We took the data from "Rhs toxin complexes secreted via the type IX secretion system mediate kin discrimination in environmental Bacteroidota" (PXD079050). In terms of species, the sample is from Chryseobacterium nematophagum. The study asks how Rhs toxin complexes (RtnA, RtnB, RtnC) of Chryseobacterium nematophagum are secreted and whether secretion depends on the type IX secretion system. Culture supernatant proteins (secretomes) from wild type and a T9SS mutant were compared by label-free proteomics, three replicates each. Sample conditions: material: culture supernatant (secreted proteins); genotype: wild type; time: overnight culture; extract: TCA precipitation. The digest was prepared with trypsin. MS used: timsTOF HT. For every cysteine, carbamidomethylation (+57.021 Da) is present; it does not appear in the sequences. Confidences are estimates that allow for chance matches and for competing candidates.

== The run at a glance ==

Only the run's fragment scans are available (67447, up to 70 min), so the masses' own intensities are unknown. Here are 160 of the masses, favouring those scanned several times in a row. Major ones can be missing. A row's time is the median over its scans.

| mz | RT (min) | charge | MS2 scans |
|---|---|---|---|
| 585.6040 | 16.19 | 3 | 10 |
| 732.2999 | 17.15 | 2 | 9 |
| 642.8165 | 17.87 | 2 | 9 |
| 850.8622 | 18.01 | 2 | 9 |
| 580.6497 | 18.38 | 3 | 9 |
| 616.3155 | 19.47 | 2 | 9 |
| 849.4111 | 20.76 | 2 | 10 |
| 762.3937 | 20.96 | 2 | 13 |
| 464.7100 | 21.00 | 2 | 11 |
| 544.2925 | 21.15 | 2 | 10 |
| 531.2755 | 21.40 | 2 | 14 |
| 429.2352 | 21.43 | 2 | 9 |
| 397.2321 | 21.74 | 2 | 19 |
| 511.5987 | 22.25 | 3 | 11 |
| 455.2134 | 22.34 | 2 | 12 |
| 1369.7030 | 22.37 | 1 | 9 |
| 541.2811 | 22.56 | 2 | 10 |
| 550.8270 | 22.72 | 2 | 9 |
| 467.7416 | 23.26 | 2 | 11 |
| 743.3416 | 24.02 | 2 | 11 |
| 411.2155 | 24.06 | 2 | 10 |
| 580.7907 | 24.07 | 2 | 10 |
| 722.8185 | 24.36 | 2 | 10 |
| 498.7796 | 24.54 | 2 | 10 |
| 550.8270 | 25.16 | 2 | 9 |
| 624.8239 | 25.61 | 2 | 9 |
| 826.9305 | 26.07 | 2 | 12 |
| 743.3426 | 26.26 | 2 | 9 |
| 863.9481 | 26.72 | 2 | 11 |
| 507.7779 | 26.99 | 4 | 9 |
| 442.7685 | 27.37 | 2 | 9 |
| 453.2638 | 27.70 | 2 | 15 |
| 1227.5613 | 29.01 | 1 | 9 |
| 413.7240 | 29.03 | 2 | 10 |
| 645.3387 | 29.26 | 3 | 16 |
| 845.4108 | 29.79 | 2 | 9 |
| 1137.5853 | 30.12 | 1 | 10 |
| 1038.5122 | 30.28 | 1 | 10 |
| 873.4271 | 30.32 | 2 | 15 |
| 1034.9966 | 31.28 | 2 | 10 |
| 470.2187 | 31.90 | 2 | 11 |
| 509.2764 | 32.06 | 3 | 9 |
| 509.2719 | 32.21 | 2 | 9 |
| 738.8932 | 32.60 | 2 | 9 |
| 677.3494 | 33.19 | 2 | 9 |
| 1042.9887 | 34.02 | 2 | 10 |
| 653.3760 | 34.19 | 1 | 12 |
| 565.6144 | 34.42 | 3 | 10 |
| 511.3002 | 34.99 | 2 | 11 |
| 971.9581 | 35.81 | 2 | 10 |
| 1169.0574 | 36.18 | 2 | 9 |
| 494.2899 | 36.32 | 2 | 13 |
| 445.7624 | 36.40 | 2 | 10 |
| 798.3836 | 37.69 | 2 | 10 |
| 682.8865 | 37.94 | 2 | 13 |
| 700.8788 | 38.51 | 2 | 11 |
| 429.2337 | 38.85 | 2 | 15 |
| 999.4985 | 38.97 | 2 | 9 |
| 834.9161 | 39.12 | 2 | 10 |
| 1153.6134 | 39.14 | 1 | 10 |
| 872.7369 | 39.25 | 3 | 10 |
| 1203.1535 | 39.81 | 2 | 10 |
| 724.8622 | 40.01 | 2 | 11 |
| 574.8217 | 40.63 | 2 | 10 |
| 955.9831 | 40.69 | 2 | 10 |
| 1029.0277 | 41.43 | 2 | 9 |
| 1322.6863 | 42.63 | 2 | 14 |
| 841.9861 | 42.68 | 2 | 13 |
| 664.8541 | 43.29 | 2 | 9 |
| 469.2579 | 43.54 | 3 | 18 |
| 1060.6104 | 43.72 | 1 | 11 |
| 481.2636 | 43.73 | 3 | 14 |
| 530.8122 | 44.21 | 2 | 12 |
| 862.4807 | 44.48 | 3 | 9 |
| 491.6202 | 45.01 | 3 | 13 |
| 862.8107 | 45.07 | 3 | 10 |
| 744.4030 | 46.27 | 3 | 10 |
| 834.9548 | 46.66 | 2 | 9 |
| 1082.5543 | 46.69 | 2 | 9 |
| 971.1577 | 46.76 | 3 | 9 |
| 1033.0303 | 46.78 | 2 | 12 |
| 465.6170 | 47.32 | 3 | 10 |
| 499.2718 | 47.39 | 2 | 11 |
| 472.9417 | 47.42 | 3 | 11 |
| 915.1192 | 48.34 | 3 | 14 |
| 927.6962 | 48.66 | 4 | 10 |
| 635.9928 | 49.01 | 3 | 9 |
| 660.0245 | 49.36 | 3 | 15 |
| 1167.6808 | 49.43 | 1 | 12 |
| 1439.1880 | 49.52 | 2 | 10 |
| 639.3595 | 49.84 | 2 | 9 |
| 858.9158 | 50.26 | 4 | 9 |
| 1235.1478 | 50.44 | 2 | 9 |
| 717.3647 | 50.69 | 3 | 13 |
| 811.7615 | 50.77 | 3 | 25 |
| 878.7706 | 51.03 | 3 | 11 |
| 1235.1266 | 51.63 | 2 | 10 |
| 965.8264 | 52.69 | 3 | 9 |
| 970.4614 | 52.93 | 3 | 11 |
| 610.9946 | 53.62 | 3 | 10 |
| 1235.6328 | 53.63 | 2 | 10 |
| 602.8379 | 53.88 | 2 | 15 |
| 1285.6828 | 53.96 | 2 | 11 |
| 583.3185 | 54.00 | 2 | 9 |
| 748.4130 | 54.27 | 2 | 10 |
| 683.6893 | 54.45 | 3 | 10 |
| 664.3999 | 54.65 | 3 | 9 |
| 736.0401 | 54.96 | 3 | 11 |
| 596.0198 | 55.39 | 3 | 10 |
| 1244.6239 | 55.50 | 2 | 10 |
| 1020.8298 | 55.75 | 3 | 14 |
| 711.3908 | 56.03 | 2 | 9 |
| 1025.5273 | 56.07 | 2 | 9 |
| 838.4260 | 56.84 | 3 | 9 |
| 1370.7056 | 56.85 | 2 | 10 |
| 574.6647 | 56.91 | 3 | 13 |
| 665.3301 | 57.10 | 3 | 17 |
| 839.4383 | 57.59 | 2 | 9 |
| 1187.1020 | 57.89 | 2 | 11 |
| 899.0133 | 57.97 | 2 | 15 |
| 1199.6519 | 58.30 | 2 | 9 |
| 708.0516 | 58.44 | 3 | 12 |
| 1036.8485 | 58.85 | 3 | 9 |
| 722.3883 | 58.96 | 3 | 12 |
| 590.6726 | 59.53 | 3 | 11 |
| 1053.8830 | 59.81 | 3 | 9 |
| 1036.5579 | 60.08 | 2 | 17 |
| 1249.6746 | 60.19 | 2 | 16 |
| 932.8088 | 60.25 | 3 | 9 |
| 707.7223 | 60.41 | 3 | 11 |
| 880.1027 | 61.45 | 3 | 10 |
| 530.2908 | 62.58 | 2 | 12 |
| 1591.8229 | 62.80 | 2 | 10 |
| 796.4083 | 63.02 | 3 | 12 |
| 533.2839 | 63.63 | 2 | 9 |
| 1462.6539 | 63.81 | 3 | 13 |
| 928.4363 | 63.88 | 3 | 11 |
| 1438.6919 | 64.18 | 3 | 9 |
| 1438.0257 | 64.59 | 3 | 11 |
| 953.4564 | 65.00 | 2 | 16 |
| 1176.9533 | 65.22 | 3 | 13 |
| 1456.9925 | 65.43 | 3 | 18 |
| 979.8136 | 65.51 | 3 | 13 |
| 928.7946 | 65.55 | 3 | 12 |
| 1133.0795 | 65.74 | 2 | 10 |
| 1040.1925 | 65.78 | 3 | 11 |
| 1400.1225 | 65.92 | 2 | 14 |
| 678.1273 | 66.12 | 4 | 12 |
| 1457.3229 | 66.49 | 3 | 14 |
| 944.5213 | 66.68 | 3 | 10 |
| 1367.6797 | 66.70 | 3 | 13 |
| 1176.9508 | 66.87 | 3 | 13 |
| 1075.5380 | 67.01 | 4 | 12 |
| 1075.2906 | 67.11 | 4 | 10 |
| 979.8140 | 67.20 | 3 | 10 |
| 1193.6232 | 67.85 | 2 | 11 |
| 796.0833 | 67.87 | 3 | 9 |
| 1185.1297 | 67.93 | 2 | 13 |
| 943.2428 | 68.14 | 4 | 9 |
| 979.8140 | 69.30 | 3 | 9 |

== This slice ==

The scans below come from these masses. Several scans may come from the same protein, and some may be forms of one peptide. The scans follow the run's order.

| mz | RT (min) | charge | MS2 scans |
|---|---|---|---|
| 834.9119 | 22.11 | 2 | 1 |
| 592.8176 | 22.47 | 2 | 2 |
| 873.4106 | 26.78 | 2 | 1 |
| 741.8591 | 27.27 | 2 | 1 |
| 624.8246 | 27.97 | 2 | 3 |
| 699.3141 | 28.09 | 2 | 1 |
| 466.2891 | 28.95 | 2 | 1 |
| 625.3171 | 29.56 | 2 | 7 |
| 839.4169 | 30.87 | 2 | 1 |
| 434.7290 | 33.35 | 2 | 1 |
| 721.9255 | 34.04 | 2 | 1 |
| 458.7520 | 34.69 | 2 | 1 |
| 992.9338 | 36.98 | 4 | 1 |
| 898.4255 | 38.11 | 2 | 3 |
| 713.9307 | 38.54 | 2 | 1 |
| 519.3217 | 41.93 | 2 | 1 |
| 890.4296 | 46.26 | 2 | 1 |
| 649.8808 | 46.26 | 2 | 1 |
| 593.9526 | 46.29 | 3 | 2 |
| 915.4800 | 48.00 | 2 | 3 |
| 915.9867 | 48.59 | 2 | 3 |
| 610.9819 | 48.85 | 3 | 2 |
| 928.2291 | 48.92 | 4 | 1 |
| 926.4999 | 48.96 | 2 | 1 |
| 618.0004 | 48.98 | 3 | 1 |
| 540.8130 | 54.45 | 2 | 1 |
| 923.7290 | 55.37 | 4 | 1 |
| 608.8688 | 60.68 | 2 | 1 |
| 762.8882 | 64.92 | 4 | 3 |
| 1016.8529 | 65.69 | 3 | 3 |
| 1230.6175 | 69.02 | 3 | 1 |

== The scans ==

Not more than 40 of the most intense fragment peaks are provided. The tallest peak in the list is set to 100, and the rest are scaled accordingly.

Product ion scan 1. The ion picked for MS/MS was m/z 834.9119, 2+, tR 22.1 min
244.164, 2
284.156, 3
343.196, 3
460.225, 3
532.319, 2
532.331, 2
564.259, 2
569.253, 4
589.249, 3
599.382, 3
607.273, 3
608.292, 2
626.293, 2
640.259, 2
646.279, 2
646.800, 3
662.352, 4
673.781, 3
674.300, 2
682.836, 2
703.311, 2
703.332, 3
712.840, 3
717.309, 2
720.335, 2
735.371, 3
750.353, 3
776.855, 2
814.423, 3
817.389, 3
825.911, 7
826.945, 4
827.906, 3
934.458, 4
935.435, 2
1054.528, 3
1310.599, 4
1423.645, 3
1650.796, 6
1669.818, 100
Peptide: IGGYTDKTGDEATNVK (very likely, 90%)
Protein: DUF937 domain-containing protein (D1631_13205, A0A3M7TJI8)
What each peak is: parent-H2O^2+ at 825.91; y9 at 934.46; b11^2+ at 569.25; b14 at 1423.65; y3-NH3 at 343.20; y13-NH3^2+ at 712.84; b6 at 607.27; b7 at 735.37; b13-NH3^2+ at 646.80; y5 at 532.32; b14-H2O^2+ at 703.31

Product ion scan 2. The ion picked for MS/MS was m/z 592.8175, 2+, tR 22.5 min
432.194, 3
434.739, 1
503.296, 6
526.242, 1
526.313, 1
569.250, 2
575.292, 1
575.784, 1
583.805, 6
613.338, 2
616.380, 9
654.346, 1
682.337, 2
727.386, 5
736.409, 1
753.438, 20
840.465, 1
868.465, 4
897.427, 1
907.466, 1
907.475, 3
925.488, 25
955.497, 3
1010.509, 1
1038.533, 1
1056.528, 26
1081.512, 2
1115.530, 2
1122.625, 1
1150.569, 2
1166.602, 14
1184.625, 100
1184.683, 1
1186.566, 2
Peptide: unidentified

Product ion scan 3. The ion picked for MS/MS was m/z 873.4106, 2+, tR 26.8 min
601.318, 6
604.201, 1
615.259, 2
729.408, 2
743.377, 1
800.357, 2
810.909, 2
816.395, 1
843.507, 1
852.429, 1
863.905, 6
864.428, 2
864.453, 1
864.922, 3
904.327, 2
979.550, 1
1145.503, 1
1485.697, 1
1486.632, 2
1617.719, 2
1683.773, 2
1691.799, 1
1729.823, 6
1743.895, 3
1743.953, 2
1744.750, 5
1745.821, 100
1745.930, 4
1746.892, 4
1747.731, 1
Peptide: MENNDYHLKPEDIK (very likely, 90%)
Protein: Uncharacterized protein (D1632_02595, A0A3M7LDS7)
What each peak is: parent at 1745.82; y5 at 601.32; b13^2+ at 800.36; y6 at 729.41; b7 at 904.33; b12 at 1486.63; b9 at 1145.50; y12^2+ at 743.38; y8 at 979.55; b5 at 604.20

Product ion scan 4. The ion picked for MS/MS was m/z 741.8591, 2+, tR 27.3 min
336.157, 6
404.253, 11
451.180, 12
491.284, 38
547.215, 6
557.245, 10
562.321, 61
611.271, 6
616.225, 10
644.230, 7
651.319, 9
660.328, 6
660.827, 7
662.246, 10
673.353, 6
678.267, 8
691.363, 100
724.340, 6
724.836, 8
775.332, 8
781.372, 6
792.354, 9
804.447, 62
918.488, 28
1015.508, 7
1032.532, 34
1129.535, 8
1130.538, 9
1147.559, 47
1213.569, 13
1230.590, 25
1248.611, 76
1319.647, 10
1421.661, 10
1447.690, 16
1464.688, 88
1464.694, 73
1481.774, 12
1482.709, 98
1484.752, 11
Peptide: YATDNNLEASGISK (near certain, 99%)
Protein: DUF937 domain-containing protein (D1631_13205, A0A3M7TJI8)
What each peak is: y7 at 691.36; parent at 1482.71; y12 at 1248.61; y8 at 804.45; y6 at 562.32; y11 at 1147.56; y5 at 491.28; y10 at 1032.53; y9 at 918.49; y12-H2O at 1230.59; b4 at 451.18; y4 at 404.25; b6-NH3 at 662.25; y13 at 1319.65; y13-H2O^2+ at 651.32; y11-NH3 at 1130.54; b7 at 792.35; b7-NH3 at 775.33; y13^2+ M+1 at 660.83; y10-NH3 at 1015.51; b3 at 336.16; y7-H2O at 673.35; b5-H2O at 547.22; y13^2+ at 660.33

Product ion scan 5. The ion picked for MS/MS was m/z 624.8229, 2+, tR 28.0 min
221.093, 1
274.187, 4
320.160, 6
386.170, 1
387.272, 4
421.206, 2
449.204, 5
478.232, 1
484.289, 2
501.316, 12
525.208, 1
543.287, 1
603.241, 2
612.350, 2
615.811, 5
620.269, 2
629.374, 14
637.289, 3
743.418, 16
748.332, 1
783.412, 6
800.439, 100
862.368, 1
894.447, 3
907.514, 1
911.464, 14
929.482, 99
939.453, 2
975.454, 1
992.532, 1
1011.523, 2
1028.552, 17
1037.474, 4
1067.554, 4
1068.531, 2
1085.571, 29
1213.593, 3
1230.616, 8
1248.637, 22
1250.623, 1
Peptide: YGVEGNQNLVR (near certain, 99%)
Protein: PorT family protein (D1632_08980, A0A3M7LCG6)
What each peak is: y7 at 800.44; y8 at 929.48; y10 at 1085.57; parent at 1248.64; y9 at 1028.55; y6 at 743.42; y8-H2O at 911.46; y5 at 629.37; y4 at 501.32; y7-NH3 at 783.41; b3 at 320.16; b4 at 449.20; parent-H2O^2+ at 615.81; y3 at 387.27; y10-H2O at 1067.55; y2 at 274.19; a4 at 421.21; y5-NH3 at 612.35; b6 at 620.27; y4-NH3 at 484.29; b6-NH3 at 603.24; y9-NH3 at 1011.52; b7 at 748.33; y10^2+ at 543.29; b8 at 862.37; b9 at 975.45; b2 at 221.09

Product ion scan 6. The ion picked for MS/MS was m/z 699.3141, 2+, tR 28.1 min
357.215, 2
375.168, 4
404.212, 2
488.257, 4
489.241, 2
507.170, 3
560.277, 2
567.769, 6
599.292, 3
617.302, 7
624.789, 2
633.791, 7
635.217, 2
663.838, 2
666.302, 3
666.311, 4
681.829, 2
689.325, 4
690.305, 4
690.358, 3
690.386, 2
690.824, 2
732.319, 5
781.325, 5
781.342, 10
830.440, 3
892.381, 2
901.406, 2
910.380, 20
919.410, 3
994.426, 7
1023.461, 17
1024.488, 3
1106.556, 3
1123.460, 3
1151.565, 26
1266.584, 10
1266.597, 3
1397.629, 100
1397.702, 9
Peptide: MDKLEDFDEQK (near certain, 99%)
Protein: PorT family protein (D1632_08980, A0A3M7LCG6)
What each peak is: parent at 1397.63; y9 at 1151.57; y7 at 910.38; y8 at 1023.46; y10 at 1266.58; y6 at 781.34; y10^2+ at 633.79; b8 at 994.43; b5 at 617.30; y9-NH3^2+ at 567.77; b6 at 732.32; parent-H2O^2+ at 690.31; y5 at 666.31; b3 at 375.17; b4 at 488.26; b9 at 1123.46; b5-H2O at 599.29; internal EDFD at 507.17; y10-H2O^2+ at 624.79; y3 at 404.21; y7-H2O at 892.38; internal DKL at 357.22

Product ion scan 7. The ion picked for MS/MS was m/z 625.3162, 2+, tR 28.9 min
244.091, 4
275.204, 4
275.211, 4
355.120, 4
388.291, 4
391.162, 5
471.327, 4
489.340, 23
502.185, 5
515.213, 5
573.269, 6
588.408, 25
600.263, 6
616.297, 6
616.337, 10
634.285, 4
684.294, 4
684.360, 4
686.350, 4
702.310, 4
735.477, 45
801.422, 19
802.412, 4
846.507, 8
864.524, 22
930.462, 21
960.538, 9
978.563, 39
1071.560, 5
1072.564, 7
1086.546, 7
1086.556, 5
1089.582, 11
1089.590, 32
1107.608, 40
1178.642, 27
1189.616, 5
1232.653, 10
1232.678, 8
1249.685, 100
Peptide: YGVEGNQ[+0.9840]NLVR (long shot, 25%); else YGVEGNQN[+0.9840]LVR (long shot, 20%); else YGVEGN[+0.9840]QNLVR (long shot, 20%)
The peaks do not settle the modification site.
Protein: PorT family protein (D1632_08980, A0A3M7LCG6), if the peptide is right
What each peak is, assuming the first: y8 at 930.46; y7 at 801.42; parent-H2O^2+ at 616.30; y10 at 1086.56

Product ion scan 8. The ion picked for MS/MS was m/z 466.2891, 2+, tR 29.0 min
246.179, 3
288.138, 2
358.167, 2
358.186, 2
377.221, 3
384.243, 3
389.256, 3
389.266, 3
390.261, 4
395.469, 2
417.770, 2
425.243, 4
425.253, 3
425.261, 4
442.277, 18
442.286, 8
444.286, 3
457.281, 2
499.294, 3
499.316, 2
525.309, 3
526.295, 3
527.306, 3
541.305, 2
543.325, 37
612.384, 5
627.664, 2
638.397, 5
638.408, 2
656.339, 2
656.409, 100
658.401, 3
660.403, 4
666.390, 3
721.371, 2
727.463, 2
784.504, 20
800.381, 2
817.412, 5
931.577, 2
Peptide: FKLTPAVR (near certain, 99%)
Protein: PorT family protein (D1632_08980, A0A3M7LCG6)
What each peak is: y6 at 656.41; y5 at 543.33; y7 at 784.50; y4 at 442.28; y6-H2O at 638.40; y7-NH3^2+ at 384.24; y5-NH3 at 526.30; y5-H2O at 525.31; b3 at 389.26; y4-NH3 at 425.25; parent at 931.58; parent-H2O^2+ at 457.28

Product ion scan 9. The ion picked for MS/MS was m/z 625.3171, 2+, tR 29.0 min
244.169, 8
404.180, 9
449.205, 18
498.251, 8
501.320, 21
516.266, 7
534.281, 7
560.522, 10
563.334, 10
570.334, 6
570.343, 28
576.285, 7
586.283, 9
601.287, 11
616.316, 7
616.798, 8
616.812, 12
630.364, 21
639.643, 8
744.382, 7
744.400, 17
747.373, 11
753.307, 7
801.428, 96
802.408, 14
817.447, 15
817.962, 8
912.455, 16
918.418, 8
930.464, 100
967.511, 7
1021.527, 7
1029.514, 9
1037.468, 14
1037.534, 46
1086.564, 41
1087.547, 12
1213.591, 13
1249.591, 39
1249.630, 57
Against scan 5, this peptide measures about 0.99 Da heavier. Recurring here: scan 5's b4 and y4. Shifted by that mass: that scan's y5 to 630.36, y6 to 744.40, y7 to 801.43, y8 to 930.46, y10 to 1086.56.
Peptide: YGVEGNQ[+0.9840]NLVR (very likely, 95%)
Protein: PorT family protein (D1632_08980, A0A3M7LCG6)
What each peak is: y8 at 930.46; y7 at 801.43; parent at 1249.63; y10 at 1086.56; y4 at 501.32; y5 at 630.36; b4 at 449.21; y6 at 744.40; y8-H2O at 912.46; y9 at 1029.51; parent-NH3^2+ at 616.80; parent-H2O^2+ at 616.32

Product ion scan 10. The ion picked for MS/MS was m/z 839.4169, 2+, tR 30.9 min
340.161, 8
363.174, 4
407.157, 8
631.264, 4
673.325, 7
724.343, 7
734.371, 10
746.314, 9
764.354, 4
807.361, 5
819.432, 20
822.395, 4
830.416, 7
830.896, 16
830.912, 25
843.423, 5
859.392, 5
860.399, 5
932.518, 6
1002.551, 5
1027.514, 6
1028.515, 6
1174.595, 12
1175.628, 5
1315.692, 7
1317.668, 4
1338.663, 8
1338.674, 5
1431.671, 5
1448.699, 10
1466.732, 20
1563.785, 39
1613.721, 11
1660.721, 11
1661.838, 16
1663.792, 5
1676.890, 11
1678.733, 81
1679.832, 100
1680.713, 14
Peptide: NPQYQDLPFNKGEK (near certain, 99%)
Protein: RNA-binding protein (D1632_12145, A0A3M7L6K9)
What each peak is: y13 at 1563.79; y7 at 819.43; y12 at 1466.73; parent-NH3^2+ at 830.90; y12-H2O at 1448.70; b6 at 746.31; internal YQD at 407.16; b3 at 340.16; parent-H2O^2+ at 830.42; b11^2+ at 673.33; y8 at 932.52; b7 M+1 at 860.40; b7 at 859.39; y11 at 1338.67; y10 at 1175.63

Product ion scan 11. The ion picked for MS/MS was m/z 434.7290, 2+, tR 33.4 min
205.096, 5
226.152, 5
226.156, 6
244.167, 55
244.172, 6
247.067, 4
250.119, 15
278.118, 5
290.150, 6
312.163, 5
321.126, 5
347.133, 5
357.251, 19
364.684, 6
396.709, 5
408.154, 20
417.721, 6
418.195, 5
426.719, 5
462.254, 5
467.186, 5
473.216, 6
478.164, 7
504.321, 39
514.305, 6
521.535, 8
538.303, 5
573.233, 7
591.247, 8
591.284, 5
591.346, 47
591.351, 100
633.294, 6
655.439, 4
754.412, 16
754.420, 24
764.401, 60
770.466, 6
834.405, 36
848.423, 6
Peptide: NYSFIPK (near certain, 99%)
Protein: Phosphoserine aminotransferase (serC, A0A3M7LCU4)
What each peak is: y5 at 591.35; y2 at 244.17; y4 at 504.32; y3 at 357.25; y6 at 754.41; a2 at 250.12; y2-H2O at 226.16; b2 at 278.12; b3-H2O at 347.13

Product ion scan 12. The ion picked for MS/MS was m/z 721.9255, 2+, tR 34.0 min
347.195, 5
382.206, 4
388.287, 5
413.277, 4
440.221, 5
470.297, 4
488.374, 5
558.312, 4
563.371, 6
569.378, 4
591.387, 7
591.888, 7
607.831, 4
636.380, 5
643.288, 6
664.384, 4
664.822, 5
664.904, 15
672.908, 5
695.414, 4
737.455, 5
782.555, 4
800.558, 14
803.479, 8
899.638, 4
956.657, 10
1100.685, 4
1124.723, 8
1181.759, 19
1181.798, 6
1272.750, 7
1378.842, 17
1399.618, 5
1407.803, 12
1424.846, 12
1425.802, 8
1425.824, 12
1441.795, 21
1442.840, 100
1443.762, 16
Peptide: NM[+15.9949]GPAGVTLVVIKK (near certain, 99%)
Protein: Phosphoserine aminotransferase (serC, A0A3M7LCU4)
What each peak is: parent at 1442.84; y12 at 1181.76; y13^2+ at 664.90; y7 at 800.56; y9 at 956.66; y11 at 1124.72; y12^2+ M+1 at 591.89; y12^2+ at 591.39; b7 at 643.29; y3 at 388.29; internal VTLV at 413.28; y8 at 899.64; y7-H2O at 782.56

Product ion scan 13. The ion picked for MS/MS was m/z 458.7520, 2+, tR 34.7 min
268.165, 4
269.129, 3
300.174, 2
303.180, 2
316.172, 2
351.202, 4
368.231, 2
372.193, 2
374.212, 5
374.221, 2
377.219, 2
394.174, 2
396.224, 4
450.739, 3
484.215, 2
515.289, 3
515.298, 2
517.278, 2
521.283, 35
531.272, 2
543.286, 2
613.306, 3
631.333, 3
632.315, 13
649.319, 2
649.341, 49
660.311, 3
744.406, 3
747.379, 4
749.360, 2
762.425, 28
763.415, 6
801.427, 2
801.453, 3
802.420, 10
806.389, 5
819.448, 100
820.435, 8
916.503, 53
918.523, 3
Peptide: PGLQFAQR (near certain, 99%)
Protein: PorT family protein (D1632_08980, A0A3M7LCG6)
What each peak is: y7 at 819.45; parent at 916.50; y5 at 649.34; y4 at 521.28; y6 at 762.43; y5-NH3 at 632.32; y7-NH3 at 802.42; y3 at 374.21; b4 at 396.22; b3 at 268.17; a4 at 368.23; a5 at 515.30; b5 at 543.29; y2 at 303.18

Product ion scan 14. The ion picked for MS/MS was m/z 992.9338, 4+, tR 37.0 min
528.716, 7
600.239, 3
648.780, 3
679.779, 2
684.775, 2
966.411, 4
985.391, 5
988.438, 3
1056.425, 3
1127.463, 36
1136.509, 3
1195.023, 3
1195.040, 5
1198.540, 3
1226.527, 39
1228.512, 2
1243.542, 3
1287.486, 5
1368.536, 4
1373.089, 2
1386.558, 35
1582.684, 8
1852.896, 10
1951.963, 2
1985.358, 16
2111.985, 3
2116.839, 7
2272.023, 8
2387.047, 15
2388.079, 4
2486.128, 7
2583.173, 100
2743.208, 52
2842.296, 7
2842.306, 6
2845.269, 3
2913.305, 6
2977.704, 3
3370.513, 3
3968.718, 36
Peptide: GFHEEPQCAAVCPVDCCVPDEDHVESEEALLNKK (very likely, 90%)
Protein: 4Fe-4S dicluster domain-containing protein (D1631_10120, A0A3M7LEG3)
What each peak is: y22 at 2583.17; y23 at 2743.21; b11 at 1226.53; b10 at 1127.46; parent at 3968.72; b12 at 1386.56; y20 at 2387.05; y16 at 1852.90; b14 at 1582.68; y19 at 2272.02; y24 at 2842.30; b9^2+ at 528.72; y21 at 2486.13; b18 at 2116.84; y25 at 2913.31; b8 at 985.39; b12-H2O at 1368.54; b5 at 600.24; y18 at 2111.99; a11 at 1198.54; y19^2+ at 1136.51; b9 at 1056.43; parent-H2O^4+ at 988.44; b12-H2O^2+ at 684.78; y17 at 1951.96

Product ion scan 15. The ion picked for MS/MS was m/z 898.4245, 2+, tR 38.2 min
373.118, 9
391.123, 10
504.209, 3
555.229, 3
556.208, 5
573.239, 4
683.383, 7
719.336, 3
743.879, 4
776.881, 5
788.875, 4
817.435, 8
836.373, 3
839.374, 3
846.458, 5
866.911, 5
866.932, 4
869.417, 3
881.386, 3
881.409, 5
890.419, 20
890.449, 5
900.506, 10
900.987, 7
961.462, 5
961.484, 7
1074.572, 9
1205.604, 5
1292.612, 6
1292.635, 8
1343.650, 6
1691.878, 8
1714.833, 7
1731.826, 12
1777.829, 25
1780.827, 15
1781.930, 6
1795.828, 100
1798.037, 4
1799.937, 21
Peptide: ENM[+15.9949]LSMLDYSQHIAK (near certain, 99%)
Protein: Phosphoserine aminotransferase (serC, A0A3M7LCU4)
What each peak is: b3 at 391.12; b3-H2O at 373.12; y9 at 1074.57; y11 at 1292.64; y8 at 961.48; y6 at 683.38; y10 at 1205.60; y13^2+ at 776.88; y7 at 846.46; b5-H2O at 573.24; b4 at 504.21

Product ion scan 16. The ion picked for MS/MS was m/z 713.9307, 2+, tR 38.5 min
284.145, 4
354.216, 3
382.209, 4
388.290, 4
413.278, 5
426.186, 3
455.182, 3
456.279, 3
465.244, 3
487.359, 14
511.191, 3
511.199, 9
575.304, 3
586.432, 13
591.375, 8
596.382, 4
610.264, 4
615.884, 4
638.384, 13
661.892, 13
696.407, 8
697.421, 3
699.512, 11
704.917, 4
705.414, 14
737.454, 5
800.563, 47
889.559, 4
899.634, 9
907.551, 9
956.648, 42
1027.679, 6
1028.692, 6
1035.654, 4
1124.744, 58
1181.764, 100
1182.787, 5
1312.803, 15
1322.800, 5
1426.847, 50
Against scan 12, the neutral mass is about 15.99 Da lighter. Shared peaks include scan 12's y3, y7, y8, y9, y11, y12 and y12^2+.
Peptide: NMGPAGVTLVVIKK (near certain, 99%)
Protein: Phosphoserine aminotransferase (serC, A0A3M7LCU4)
What each peak is: y12 at 1181.76; y11 at 1124.74; parent at 1426.85; y7 at 800.56; y9 at 956.65; y13 at 1312.80; y4 at 487.36; parent-NH3^2+ at 705.41; y5 at 586.43; y6 at 699.51; b6-NH3 at 511.20; y8 at 899.63; y12^2+ at 591.38; y10 M+1 at 1028.69; y10 at 1027.68; internal VTLV at 413.28; y3 at 388.29; b7-NH3 at 610.26; parent-H2O^2+ at 704.92

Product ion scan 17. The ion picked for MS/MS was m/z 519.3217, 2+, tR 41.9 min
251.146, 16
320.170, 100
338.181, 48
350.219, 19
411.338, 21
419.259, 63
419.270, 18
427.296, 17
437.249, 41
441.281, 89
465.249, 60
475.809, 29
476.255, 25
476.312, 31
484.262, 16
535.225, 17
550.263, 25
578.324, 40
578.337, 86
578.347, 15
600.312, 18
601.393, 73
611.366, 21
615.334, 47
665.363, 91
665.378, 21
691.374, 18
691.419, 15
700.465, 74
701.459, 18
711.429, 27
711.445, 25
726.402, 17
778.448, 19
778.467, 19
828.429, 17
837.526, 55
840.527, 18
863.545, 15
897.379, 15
Peptide: SLHVIDLIK (near certain, 99%)
Protein: DUF937 domain-containing protein (D1631_13205, A0A3M7TJI8)
What each peak is: b3-H2O at 320.17; b6 at 665.36; y6 at 700.47; y5 at 601.39; y7^2+ at 419.26; internal HVID at 465.25; y7 at 837.53; b3 at 338.18; b4 at 437.25; y8^2+ M+1 at 476.31; y8^2+ at 475.81; b7 at 778.45; internal LHV at 350.22

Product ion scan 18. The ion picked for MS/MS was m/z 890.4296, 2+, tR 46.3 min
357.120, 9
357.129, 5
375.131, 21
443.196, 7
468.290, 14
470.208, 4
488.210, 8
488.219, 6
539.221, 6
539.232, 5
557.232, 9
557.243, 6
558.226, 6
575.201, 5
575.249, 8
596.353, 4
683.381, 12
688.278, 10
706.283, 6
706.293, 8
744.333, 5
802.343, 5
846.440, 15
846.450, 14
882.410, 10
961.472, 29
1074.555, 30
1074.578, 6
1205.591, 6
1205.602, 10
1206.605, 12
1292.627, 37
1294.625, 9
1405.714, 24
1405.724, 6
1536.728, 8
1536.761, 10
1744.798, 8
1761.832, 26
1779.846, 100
Against scan 15, this peptide measures about 15.99 Da lighter. Shared peaks include scan 15's y6, y7, y8, y9, y10 and y11. Moved by the same mass: scan 15's b3 to 375.13, b4 to 488.22.
Peptide: ENMLSMLDYSQHIAK (near certain, 99%)
Protein: Phosphoserine aminotransferase (serC, A0A3M7LCU4)
What each peak is: parent at 1779.85; y11 at 1292.63; y9 at 1074.56; y8 at 961.47; y12 at 1405.71; b3 at 375.13; y7 at 846.45; y4 at 468.29; y6 at 683.38; y10 M+1 at 1206.61; b6-H2O at 688.28; y13 at 1536.76; y10 at 1205.60; b3-H2O at 357.12; b5 at 575.25; b6 at 706.29; b5-H2O at 557.24; b5-NH3 at 558.23; b4 at 488.22; b7-NH3 at 802.34; y5 at 596.35; b4-H2O at 470.21

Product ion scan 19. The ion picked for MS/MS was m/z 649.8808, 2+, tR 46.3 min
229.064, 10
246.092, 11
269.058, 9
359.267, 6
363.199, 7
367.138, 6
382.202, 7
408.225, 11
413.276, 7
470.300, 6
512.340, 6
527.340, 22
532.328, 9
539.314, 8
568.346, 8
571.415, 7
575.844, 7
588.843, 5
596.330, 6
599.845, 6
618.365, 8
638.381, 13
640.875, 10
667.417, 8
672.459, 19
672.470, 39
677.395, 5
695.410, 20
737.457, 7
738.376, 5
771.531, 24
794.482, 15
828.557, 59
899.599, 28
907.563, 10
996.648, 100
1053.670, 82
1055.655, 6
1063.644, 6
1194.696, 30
Relative to scan 16, this peptide measures about 128.10 Da lighter. Moved by the same mass: scan 16's y4 to 359.27 (y3 here), y6 to 571.42 (y5 here), y7 to 672.47 (y6 here), y8 to 771.53 (y7 here), y9 to 828.56 (y8 here).
Peptide: NMGPAGVTLVVIK (near certain, 99%)
Protein: Phosphoserine aminotransferase (serC, A0A3M7LCU4)
What each peak is: y10 at 996.65; y11 at 1053.67; y8 at 828.56; y6 at 672.47; y9 at 899.60; y7 at 771.53; y11^2+ at 527.34; b2 at 246.09; b2-NH3 at 229.06; parent-H2O^2+ at 640.88; internal VTLV at 413.28; y5 at 571.42; y3 at 359.27

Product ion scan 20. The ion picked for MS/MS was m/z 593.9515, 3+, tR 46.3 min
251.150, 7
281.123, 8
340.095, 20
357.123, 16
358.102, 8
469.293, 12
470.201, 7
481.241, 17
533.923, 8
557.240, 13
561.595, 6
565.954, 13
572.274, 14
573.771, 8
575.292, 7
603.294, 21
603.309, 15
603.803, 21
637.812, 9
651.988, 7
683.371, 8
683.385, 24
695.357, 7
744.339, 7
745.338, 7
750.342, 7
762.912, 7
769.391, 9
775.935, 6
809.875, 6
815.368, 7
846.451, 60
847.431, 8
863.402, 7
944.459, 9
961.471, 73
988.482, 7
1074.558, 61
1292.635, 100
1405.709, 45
Same neutral mass as scan 18, at another charge and at about the same time. The peaks in common include that scan's y6, y7, y8, y9, y11 and y12.
Peptide: ENMLSMLDYSQHIAK (near certain, 99%)
Protein: Phosphoserine aminotransferase (serC, A0A3M7LCU4)
What each peak is: y11 at 1292.64; y8 at 961.47; y9 at 1074.56; y7 at 846.45; y12 at 1405.71; y6 at 683.39; y8^2+ at 481.24; b3-H2O at 357.12; y10^2+ at 603.31; b5-H2O at 557.24; y8-NH3 at 944.46; y11-H2O^2+ at 637.81; b3-NH3 at 358.10; b4-H2O at 470.20; internal HI at 251.15

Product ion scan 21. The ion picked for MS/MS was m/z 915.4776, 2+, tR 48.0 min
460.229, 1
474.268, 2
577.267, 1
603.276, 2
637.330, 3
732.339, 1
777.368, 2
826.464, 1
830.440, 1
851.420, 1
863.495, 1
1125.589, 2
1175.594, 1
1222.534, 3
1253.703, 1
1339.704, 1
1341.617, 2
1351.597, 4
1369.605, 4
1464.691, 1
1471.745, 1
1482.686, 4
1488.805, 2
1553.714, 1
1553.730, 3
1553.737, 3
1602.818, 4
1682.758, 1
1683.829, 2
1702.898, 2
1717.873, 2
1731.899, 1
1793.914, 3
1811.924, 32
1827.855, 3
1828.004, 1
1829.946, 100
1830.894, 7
Peptide: QVDFSKFDLIYAGAQK (very likely, 90%)
Protein: Phosphoserine aminotransferase (serC, A0A3M7LCU4)
What each peak is: parent at 1829.95; y14 at 1602.82; y6 at 637.33; y5 at 474.27; b15 at 1683.83; y10 at 1125.59; y8 at 863.50; b10-H2O at 1175.59; b5 at 577.27; y11 at 1253.70

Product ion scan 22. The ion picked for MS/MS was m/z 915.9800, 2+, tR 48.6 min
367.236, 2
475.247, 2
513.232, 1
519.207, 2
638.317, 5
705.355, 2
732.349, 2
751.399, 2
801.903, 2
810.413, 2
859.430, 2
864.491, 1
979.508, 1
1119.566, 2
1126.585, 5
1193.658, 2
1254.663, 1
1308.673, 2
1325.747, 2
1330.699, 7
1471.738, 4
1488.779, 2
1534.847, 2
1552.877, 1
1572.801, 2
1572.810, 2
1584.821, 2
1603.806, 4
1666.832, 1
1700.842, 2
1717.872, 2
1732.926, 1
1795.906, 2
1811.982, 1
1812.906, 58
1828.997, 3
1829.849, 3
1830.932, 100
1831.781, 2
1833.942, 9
Relative to scan 21, the neutral mass is about 1.00 Da heavier. Moved by the same mass: that scan's y8 to 864.49, y10 to 1126.59, y14 to 1603.81.
Peptide: QVDFSKFDLIYAGAQ[+0.9840]K (likely, 80%)
Protein: Phosphoserine aminotransferase (serC, A0A3M7LCU4), if the peptide is right
What each peak is: parent at 1830.93; y6 at 638.32; y10 at 1126.59; y14 at 1603.81; y13-NH3 at 1471.74; b6 at 705.36; y7 at 751.40; y13 at 1488.78; y5 at 475.25; y8 at 864.49; y9 at 979.51; b15-H2O at 1666.83; y11 at 1254.66

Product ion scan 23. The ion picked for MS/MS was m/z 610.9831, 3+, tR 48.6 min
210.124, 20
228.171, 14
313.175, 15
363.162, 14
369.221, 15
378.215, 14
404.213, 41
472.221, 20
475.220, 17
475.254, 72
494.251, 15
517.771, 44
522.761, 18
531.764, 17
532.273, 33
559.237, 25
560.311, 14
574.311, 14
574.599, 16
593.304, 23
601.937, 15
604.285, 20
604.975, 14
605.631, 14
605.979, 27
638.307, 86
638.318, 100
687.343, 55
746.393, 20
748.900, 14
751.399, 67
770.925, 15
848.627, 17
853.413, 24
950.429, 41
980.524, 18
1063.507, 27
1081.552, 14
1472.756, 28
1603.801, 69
Against scan 21, the neutral mass is about 0.99 Da heavier. Moved by the same mass: that scan's y5 to 475.25, y6 to 638.32, y14 to 1603.80.
Peptide: QVDFSKFDLIYAGAQ[+0.9840]K (very likely, 85%)
Protein: Phosphoserine aminotransferase (serC, A0A3M7LCU4)
What each peak is: y6 at 638.32; y5 at 475.25; y14 at 1603.80; y7 at 751.40; b6-H2O at 687.34; y4 at 404.21; b8-NH3 at 950.43; b9-NH3 at 1063.51; b4-H2O at 472.22; b2-H2O at 210.12; b8-H2O^2+ at 475.22; b9-H2O^2+ at 531.76; parent-H2O^3+ at 604.98

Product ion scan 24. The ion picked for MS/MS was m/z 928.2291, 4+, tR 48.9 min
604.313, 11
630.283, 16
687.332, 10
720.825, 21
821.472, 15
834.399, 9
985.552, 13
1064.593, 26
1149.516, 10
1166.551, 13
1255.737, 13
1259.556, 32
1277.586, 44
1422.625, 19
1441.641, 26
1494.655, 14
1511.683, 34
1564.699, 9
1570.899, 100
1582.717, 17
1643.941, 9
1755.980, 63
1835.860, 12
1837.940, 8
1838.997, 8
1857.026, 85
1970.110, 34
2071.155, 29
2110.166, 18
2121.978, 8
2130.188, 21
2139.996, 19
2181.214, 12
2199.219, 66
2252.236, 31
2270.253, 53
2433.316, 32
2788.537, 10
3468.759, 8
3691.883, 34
Peptide: QLTFNTQ[+0.9840]SNNQYAAGTLTNAPFAPIALTDKDKVR (toss-up, 60%); else QLTFNTQSN[+0.9840]NQYAAGTLTNAPFAPIALTDKDKVR (long shot, 5%); else QLTFN[+0.9840]TQSNNQYAAGTLTNAPFAPIALTDKDKVR (long shot, 5%); else QLTFNTQSNN[+0.9840]QYAAGTLTNAPFAPIALTDKDKVR (long shot, 5%)
The peaks do not settle the modification site.
Protein: PorT family protein (D1632_08980, A0A3M7LCG6)
What each peak is, assuming the first: y14 at 1570.90; y17 at 1857.03; y21 at 2199.22; y16 at 1755.98; y22 at 2270.25; b11 at 1277.59; y18 at 1970.11; b13 at 1511.68; y23 at 2433.32; b11-H2O at 1259.56; y22-H2O at 2252.24; y19 at 2071.16; y20^2+ at 1064.59; b20 at 2140.00; b12-H2O at 1422.63; y20-H2O at 2110.17; b14 at 1582.72; y15^2+ at 821.47; b13-NH3 at 1494.66; y11 at 1255.74; y18^2+ at 985.55; b17-H2O at 1835.86; y21-H2O at 2181.21; b5 at 604.31; b10 at 1149.52; b7 at 834.40; b14-H2O at 1564.70; y32 at 3468.76; b20-H2O at 2121.98

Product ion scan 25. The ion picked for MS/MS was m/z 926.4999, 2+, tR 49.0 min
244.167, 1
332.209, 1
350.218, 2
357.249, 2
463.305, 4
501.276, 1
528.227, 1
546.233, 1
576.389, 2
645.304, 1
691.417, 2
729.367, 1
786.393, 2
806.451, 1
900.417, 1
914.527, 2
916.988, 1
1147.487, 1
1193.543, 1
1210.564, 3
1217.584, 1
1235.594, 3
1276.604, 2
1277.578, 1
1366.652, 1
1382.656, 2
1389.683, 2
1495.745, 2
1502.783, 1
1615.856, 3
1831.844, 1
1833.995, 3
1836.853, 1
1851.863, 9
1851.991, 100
Peptide: HVILLDDEGNEFILPK (near certain, 99%)
Protein: Transcription termination/antitermination protein NusA (nusA, A0A3M7LHM1)
What each peak is: parent at 1851.99; b4 at 463.31; b11 at 1235.59; y14 at 1615.86; b3 at 350.22; y11 at 1276.60; b13 at 1495.75; b6 at 691.42; b12 at 1382.66; y3 at 357.25; b5 at 576.39; y12 at 1389.68; b3-H2O at 332.21; y13 at 1502.78; y2 at 244.17; b11-H2O at 1217.58; b7 at 806.45
Probable co-eluting peptide: NMVTGAAQMDGAILVCAATDGPMPQTR/3 at m/z 926.10, with y4 at 501.28; b7 at 645.30; y7 at 786.39; b12 at 1147.49

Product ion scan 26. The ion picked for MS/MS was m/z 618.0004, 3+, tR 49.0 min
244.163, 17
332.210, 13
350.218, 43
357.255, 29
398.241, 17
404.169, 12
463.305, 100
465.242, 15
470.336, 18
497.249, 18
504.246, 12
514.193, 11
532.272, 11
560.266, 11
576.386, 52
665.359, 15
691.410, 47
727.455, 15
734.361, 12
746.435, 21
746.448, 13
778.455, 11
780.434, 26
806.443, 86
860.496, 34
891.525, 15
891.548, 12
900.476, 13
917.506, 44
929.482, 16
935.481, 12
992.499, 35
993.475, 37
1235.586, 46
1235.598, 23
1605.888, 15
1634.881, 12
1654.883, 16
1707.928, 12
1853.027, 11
The same neutral mass as scan 25, in a different charge state and at about the same time. Shared peaks include that scan's b3, b4, b5, b6, b7, b11, y2 and y3.
Peptide: HVILLDDEGNEFILPK (near certain, 99%)
Protein: Transcription termination/antitermination protein NusA (nusA, A0A3M7LHM1)
What each peak is: b4 at 463.31; b7 at 806.44; b5 at 576.39; b6 at 691.41; b11 at 1235.59; y8 at 917.51; b3 at 350.22; b9 at 992.50; y7 at 860.50; y3 at 357.26; y4 at 470.34; y2 at 244.16; b3-H2O at 332.21; y8-NH3 at 900.48; y6 at 746.45; internal NEFI at 504.25; b8 at 935.48

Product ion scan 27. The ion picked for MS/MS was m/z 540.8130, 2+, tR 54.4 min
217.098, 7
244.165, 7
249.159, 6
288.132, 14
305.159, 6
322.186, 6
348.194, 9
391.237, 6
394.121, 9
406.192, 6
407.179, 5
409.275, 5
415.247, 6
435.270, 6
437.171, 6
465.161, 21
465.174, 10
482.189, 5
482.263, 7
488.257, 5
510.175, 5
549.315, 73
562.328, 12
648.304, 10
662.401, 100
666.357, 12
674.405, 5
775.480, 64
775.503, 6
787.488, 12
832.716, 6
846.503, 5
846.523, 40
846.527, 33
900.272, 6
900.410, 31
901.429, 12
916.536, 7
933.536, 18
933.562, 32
Peptide: FSALINIFR (near certain, 99%)
Protein: DUF349 domain-containing protein (D1632_05315, A0A3M7LDW2)
What each peak is: y5 at 662.40; y4 at 549.32; y6 at 775.48; y7 at 846.52; y8 at 933.56; b3-H2O at 288.13; b2-H2O at 217.10; y8-NH3 at 916.54; y3 at 435.27; y2 at 322.19; y7-NH3^2+ at 415.25; y2-NH3 at 305.16

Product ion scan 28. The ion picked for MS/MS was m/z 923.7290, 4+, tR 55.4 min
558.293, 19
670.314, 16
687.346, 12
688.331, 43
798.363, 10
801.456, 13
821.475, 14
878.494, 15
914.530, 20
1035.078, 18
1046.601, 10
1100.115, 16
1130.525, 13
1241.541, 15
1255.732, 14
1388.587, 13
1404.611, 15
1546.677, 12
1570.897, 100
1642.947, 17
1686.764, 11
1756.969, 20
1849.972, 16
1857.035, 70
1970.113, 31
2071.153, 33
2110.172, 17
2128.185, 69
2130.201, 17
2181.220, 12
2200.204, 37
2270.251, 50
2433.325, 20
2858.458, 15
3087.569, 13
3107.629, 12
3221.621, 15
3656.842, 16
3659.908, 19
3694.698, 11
Peptide: [-17.0265]-QLTFNTQSNNQYAAGTLTNAPFAPIALTDKDKVR (very likely, 90%)
Protein: PorT family protein (D1632_08980, A0A3M7LCG6)
What each peak is: y14 at 1570.90; y17 at 1857.04; y20 at 2128.19; y22 at 2270.25; b6 at 688.33; y19 at 2071.15; y18 at 1970.11; y23 at 2433.33; y20-H2O at 2110.17; b6-H2O at 670.31; y21^2+ at 1100.12; b11-H2O at 1241.54; y27-H2O at 2858.46; y16^2+ at 878.49; b12-H2O at 1404.61; y15^2+ at 821.48; y11 at 1255.73; y29-H2O at 3087.57; y21-H2O at 2181.22; b14-H2O at 1546.68

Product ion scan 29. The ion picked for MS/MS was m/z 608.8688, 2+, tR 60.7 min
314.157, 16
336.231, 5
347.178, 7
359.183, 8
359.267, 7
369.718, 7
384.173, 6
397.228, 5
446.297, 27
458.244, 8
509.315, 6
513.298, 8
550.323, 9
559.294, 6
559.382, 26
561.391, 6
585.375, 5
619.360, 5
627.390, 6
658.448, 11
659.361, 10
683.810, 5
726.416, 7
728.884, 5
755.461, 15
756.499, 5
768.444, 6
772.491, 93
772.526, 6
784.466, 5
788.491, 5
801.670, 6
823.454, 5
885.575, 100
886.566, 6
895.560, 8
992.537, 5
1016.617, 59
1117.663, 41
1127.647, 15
Peptide: VTMLNVLSVLK (near certain, 99%)
Protein: NAD(P)H:quinone oxidoreductase (D1631_10975, A0A3M7THE4)
What each peak is: y8 at 885.58; y7 at 772.49; y9 at 1016.62; y10 at 1117.66; y4 at 446.30; y5 at 559.38; b3-H2O at 314.16; y7-NH3 at 755.46; y6 at 658.45; internal MLNV at 458.24; y3 at 359.27; b5 at 559.29

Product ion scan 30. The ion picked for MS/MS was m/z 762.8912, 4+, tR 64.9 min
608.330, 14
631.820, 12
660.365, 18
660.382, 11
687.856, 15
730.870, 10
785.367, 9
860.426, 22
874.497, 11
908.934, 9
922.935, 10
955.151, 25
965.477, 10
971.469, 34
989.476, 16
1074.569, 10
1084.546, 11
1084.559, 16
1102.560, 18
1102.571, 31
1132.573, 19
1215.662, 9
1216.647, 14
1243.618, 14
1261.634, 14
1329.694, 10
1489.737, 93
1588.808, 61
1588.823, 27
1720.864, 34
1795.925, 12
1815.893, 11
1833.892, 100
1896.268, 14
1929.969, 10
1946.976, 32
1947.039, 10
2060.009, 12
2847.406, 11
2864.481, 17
Peptide: SVLDKETESLLNMVDLEEETIEEVKR (very likely, 90%)
Protein: Transcription termination/antitermination protein NusA (nusA, A0A3M7LHM1)
What each peak is: y15 at 1833.89; y12 at 1489.74; y13 at 1588.81; b9-H2O at 971.47; y16 at 1946.98; y14^2+ at 860.43; y9 at 1132.57; y5 at 660.37; b10 at 1102.56; b9 at 989.48; y11^2+ at 687.86; y10 at 1261.63; y10-H2O at 1243.62; b11^2+ at 608.33; y7 at 874.50; y15-H2O at 1815.89; b10-H2O at 1084.55; y16-NH3 at 1929.97; b13^2+ at 730.87; b12 at 1329.69; y16-NH3^2+ at 965.48; a10 at 1074.57; y15-NH3^2+ at 908.93; b11 at 1215.66

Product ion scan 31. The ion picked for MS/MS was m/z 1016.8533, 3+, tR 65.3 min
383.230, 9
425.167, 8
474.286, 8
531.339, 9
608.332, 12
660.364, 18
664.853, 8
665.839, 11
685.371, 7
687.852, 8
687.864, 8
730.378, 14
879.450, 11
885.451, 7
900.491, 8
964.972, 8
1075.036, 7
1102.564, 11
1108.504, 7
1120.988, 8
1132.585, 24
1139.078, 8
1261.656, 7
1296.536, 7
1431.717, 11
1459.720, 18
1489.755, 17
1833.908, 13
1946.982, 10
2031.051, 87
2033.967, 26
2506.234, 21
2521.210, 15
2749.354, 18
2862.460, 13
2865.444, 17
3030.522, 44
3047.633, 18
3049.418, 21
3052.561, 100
The same neutral mass as scan 30, at another charge and at about the same time. Recurring here: scan 30's b10, b11^2+, y5, y9, y11^2+, y12, y15 and y16.
Peptide: SVLDKETESLLNMVDLEEETIEEVKR (very likely, 90%)
Protein: Transcription termination/antitermination protein NusA (nusA, A0A3M7LHM1)
What each peak is: y9 at 1132.59; y21 at 2506.23; y5 at 660.36; y23 at 2749.35; y12 at 1489.76; y24 at 2862.46; y15 at 1833.91; b11^2+ at 608.33; y24^2+ at 1431.72; b10 at 1102.56; y16 at 1946.98; y16-H2O^2+ at 964.97; y11^2+ at 687.86; b16-H2O^2+ at 885.45

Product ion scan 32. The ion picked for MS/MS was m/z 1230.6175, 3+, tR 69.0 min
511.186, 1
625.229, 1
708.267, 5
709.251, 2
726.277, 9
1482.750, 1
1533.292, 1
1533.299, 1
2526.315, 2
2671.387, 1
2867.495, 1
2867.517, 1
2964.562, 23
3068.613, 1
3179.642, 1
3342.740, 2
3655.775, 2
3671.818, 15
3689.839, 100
Peptide: ESMYNTPPVFPVYASLLTLQHLENNGGIAAAESR (toss-up, 60%)
Protein: Phosphoserine aminotransferase (serC, A0A3M7LCU4), if the peptide is right
What each peak is: parent at 3689.84; y28 at 2964.56; b6 at 726.28; b6-H2O at 708.27; b6-NH3 at 709.25; y31 at 3342.74; y27 at 2867.50; y25 at 2671.39; y30 at 3179.64; b5 at 625.23; b4 at 511.19; y29^2+ at 1533.30

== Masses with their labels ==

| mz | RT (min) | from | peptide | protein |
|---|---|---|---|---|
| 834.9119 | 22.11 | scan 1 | IGGYTDKTGDEATNVK | DUF937 domain-containing protein (A0A3M7TJI8) |
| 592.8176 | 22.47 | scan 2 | not assigned | - |
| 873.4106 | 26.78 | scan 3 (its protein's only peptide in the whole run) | MENNDYHLKPEDIK | Uncharacterized protein (A0A3M7LDS7) (rests on one peptide) |
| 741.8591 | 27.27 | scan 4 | YATDNNLEASGISK | DUF937 domain-containing protein (A0A3M7TJI8) |
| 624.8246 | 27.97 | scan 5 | YGVEGNQNLVR | PorT family protein (A0A3M7LCG6) |
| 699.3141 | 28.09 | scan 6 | MDKLEDFDEQK | PorT family protein (A0A3M7LCG6) |
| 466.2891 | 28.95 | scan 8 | FKLTPAVR | PorT family protein (A0A3M7LCG6) |
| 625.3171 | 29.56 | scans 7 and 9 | YGVEGNQ[+0.9840]NLVR | PorT family protein (A0A3M7LCG6) |
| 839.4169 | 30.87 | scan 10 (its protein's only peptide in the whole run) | NPQYQDLPFNKGEK | RNA-binding protein (A0A3M7L6K9) (rests on one peptide) |
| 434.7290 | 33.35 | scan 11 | NYSFIPK | serC |
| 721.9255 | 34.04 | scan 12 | NM[+15.9949]GPAGVTLVVIKK | serC |
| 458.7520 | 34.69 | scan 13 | PGLQFAQR | PorT family protein (A0A3M7LCG6) |
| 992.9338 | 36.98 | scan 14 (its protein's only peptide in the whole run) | GFHEEPQCAAVCPVDCCVPDEDHVESEEALLNKK | 4Fe-4S dicluster domain-containing protein (A0A3M7LEG3) (rests on one peptide) |
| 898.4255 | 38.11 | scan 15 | ENM[+15.9949]LSMLDYSQHIAK | serC |
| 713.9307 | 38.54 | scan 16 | NMGPAGVTLVVIKK | serC |
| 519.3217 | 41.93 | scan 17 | SLHVIDLIK | DUF937 domain-containing protein (A0A3M7TJI8) |
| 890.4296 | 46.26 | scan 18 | ENMLSMLDYSQHIAK | serC |
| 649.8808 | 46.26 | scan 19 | NMGPAGVTLVVIK | serC |
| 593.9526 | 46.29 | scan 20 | ENMLSMLDYSQHIAK | serC |
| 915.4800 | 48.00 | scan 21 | QVDFSKFDLIYAGAQK | serC |
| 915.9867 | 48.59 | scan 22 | QVDFSKFDLIYAGAQ[+0.9840]K (uncertain) | serC, if the peptide is right |
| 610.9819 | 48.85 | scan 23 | QVDFSKFDLIYAGAQ[+0.9840]K | serC |
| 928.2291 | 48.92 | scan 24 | QLTFNTQ[+0.9840]SNNQYAAGTLTNAPFAPIALTDKDKVR (site uncertain) | PorT family protein (A0A3M7LCG6) |
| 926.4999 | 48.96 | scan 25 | HVILLDDEGNEFILPK | nusA |
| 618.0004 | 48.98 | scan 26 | HVILLDDEGNEFILPK | nusA |
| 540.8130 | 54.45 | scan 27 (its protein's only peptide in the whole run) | FSALINIFR | DUF349 domain-containing protein (A0A3M7LDW2) (rests on one peptide) |
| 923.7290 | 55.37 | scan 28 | [-17.0265]-QLTFNTQSNNQYAAGTLTNAPFAPIALTDKDKVR | PorT family protein (A0A3M7LCG6) |
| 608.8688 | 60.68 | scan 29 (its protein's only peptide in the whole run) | VTMLNVLSVLK | NAD(P)H:quinone oxidoreductase (A0A3M7THE4) (rests on one peptide) |
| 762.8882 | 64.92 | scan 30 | SVLDKETESLLNMVDLEEETIEEVKR | nusA |
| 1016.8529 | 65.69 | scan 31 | SVLDKETESLLNMVDLEEETIEEVKR | nusA |
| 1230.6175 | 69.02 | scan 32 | ESMYNTPPVFPVYASLLTLQHLENNGGIAAAESR (uncertain) | serC, if the peptide is right |

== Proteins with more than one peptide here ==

- Scans 1, 4 and 17: 3 peptides of DUF937 domain-containing protein (D1631_13205, A0A3M7TJI8). These scans cover residues 2-10, 130-143 and 359-374 of its 430 residues.
- Scans 5, 6, 8, 9, 13, 24 and 28: 5 peptides of PorT family protein (D1632_08980, A0A3M7LCG6). These scans cover residues 30-40, 62-72, 99-140 and 214-221 of its 260 residues. Scan 7 may belong here too.
- Scans 11, 12, 15, 16, 18, 19, 20, 21 and 23: 5 peptides of Phosphoserine aminotransferase (serC, A0A3M7LCU4). These scans cover residues 126-132, 178-207 and 216-230 of its 354 residues. Scans 22 and 32 may belong here too.
- Scans 25, 26, 30 and 31: 2 peptides of Transcription termination/antitermination protein NusA (nusA, A0A3M7LHM1). These scans cover residues 152-167 and 378-403 of its 411 residues.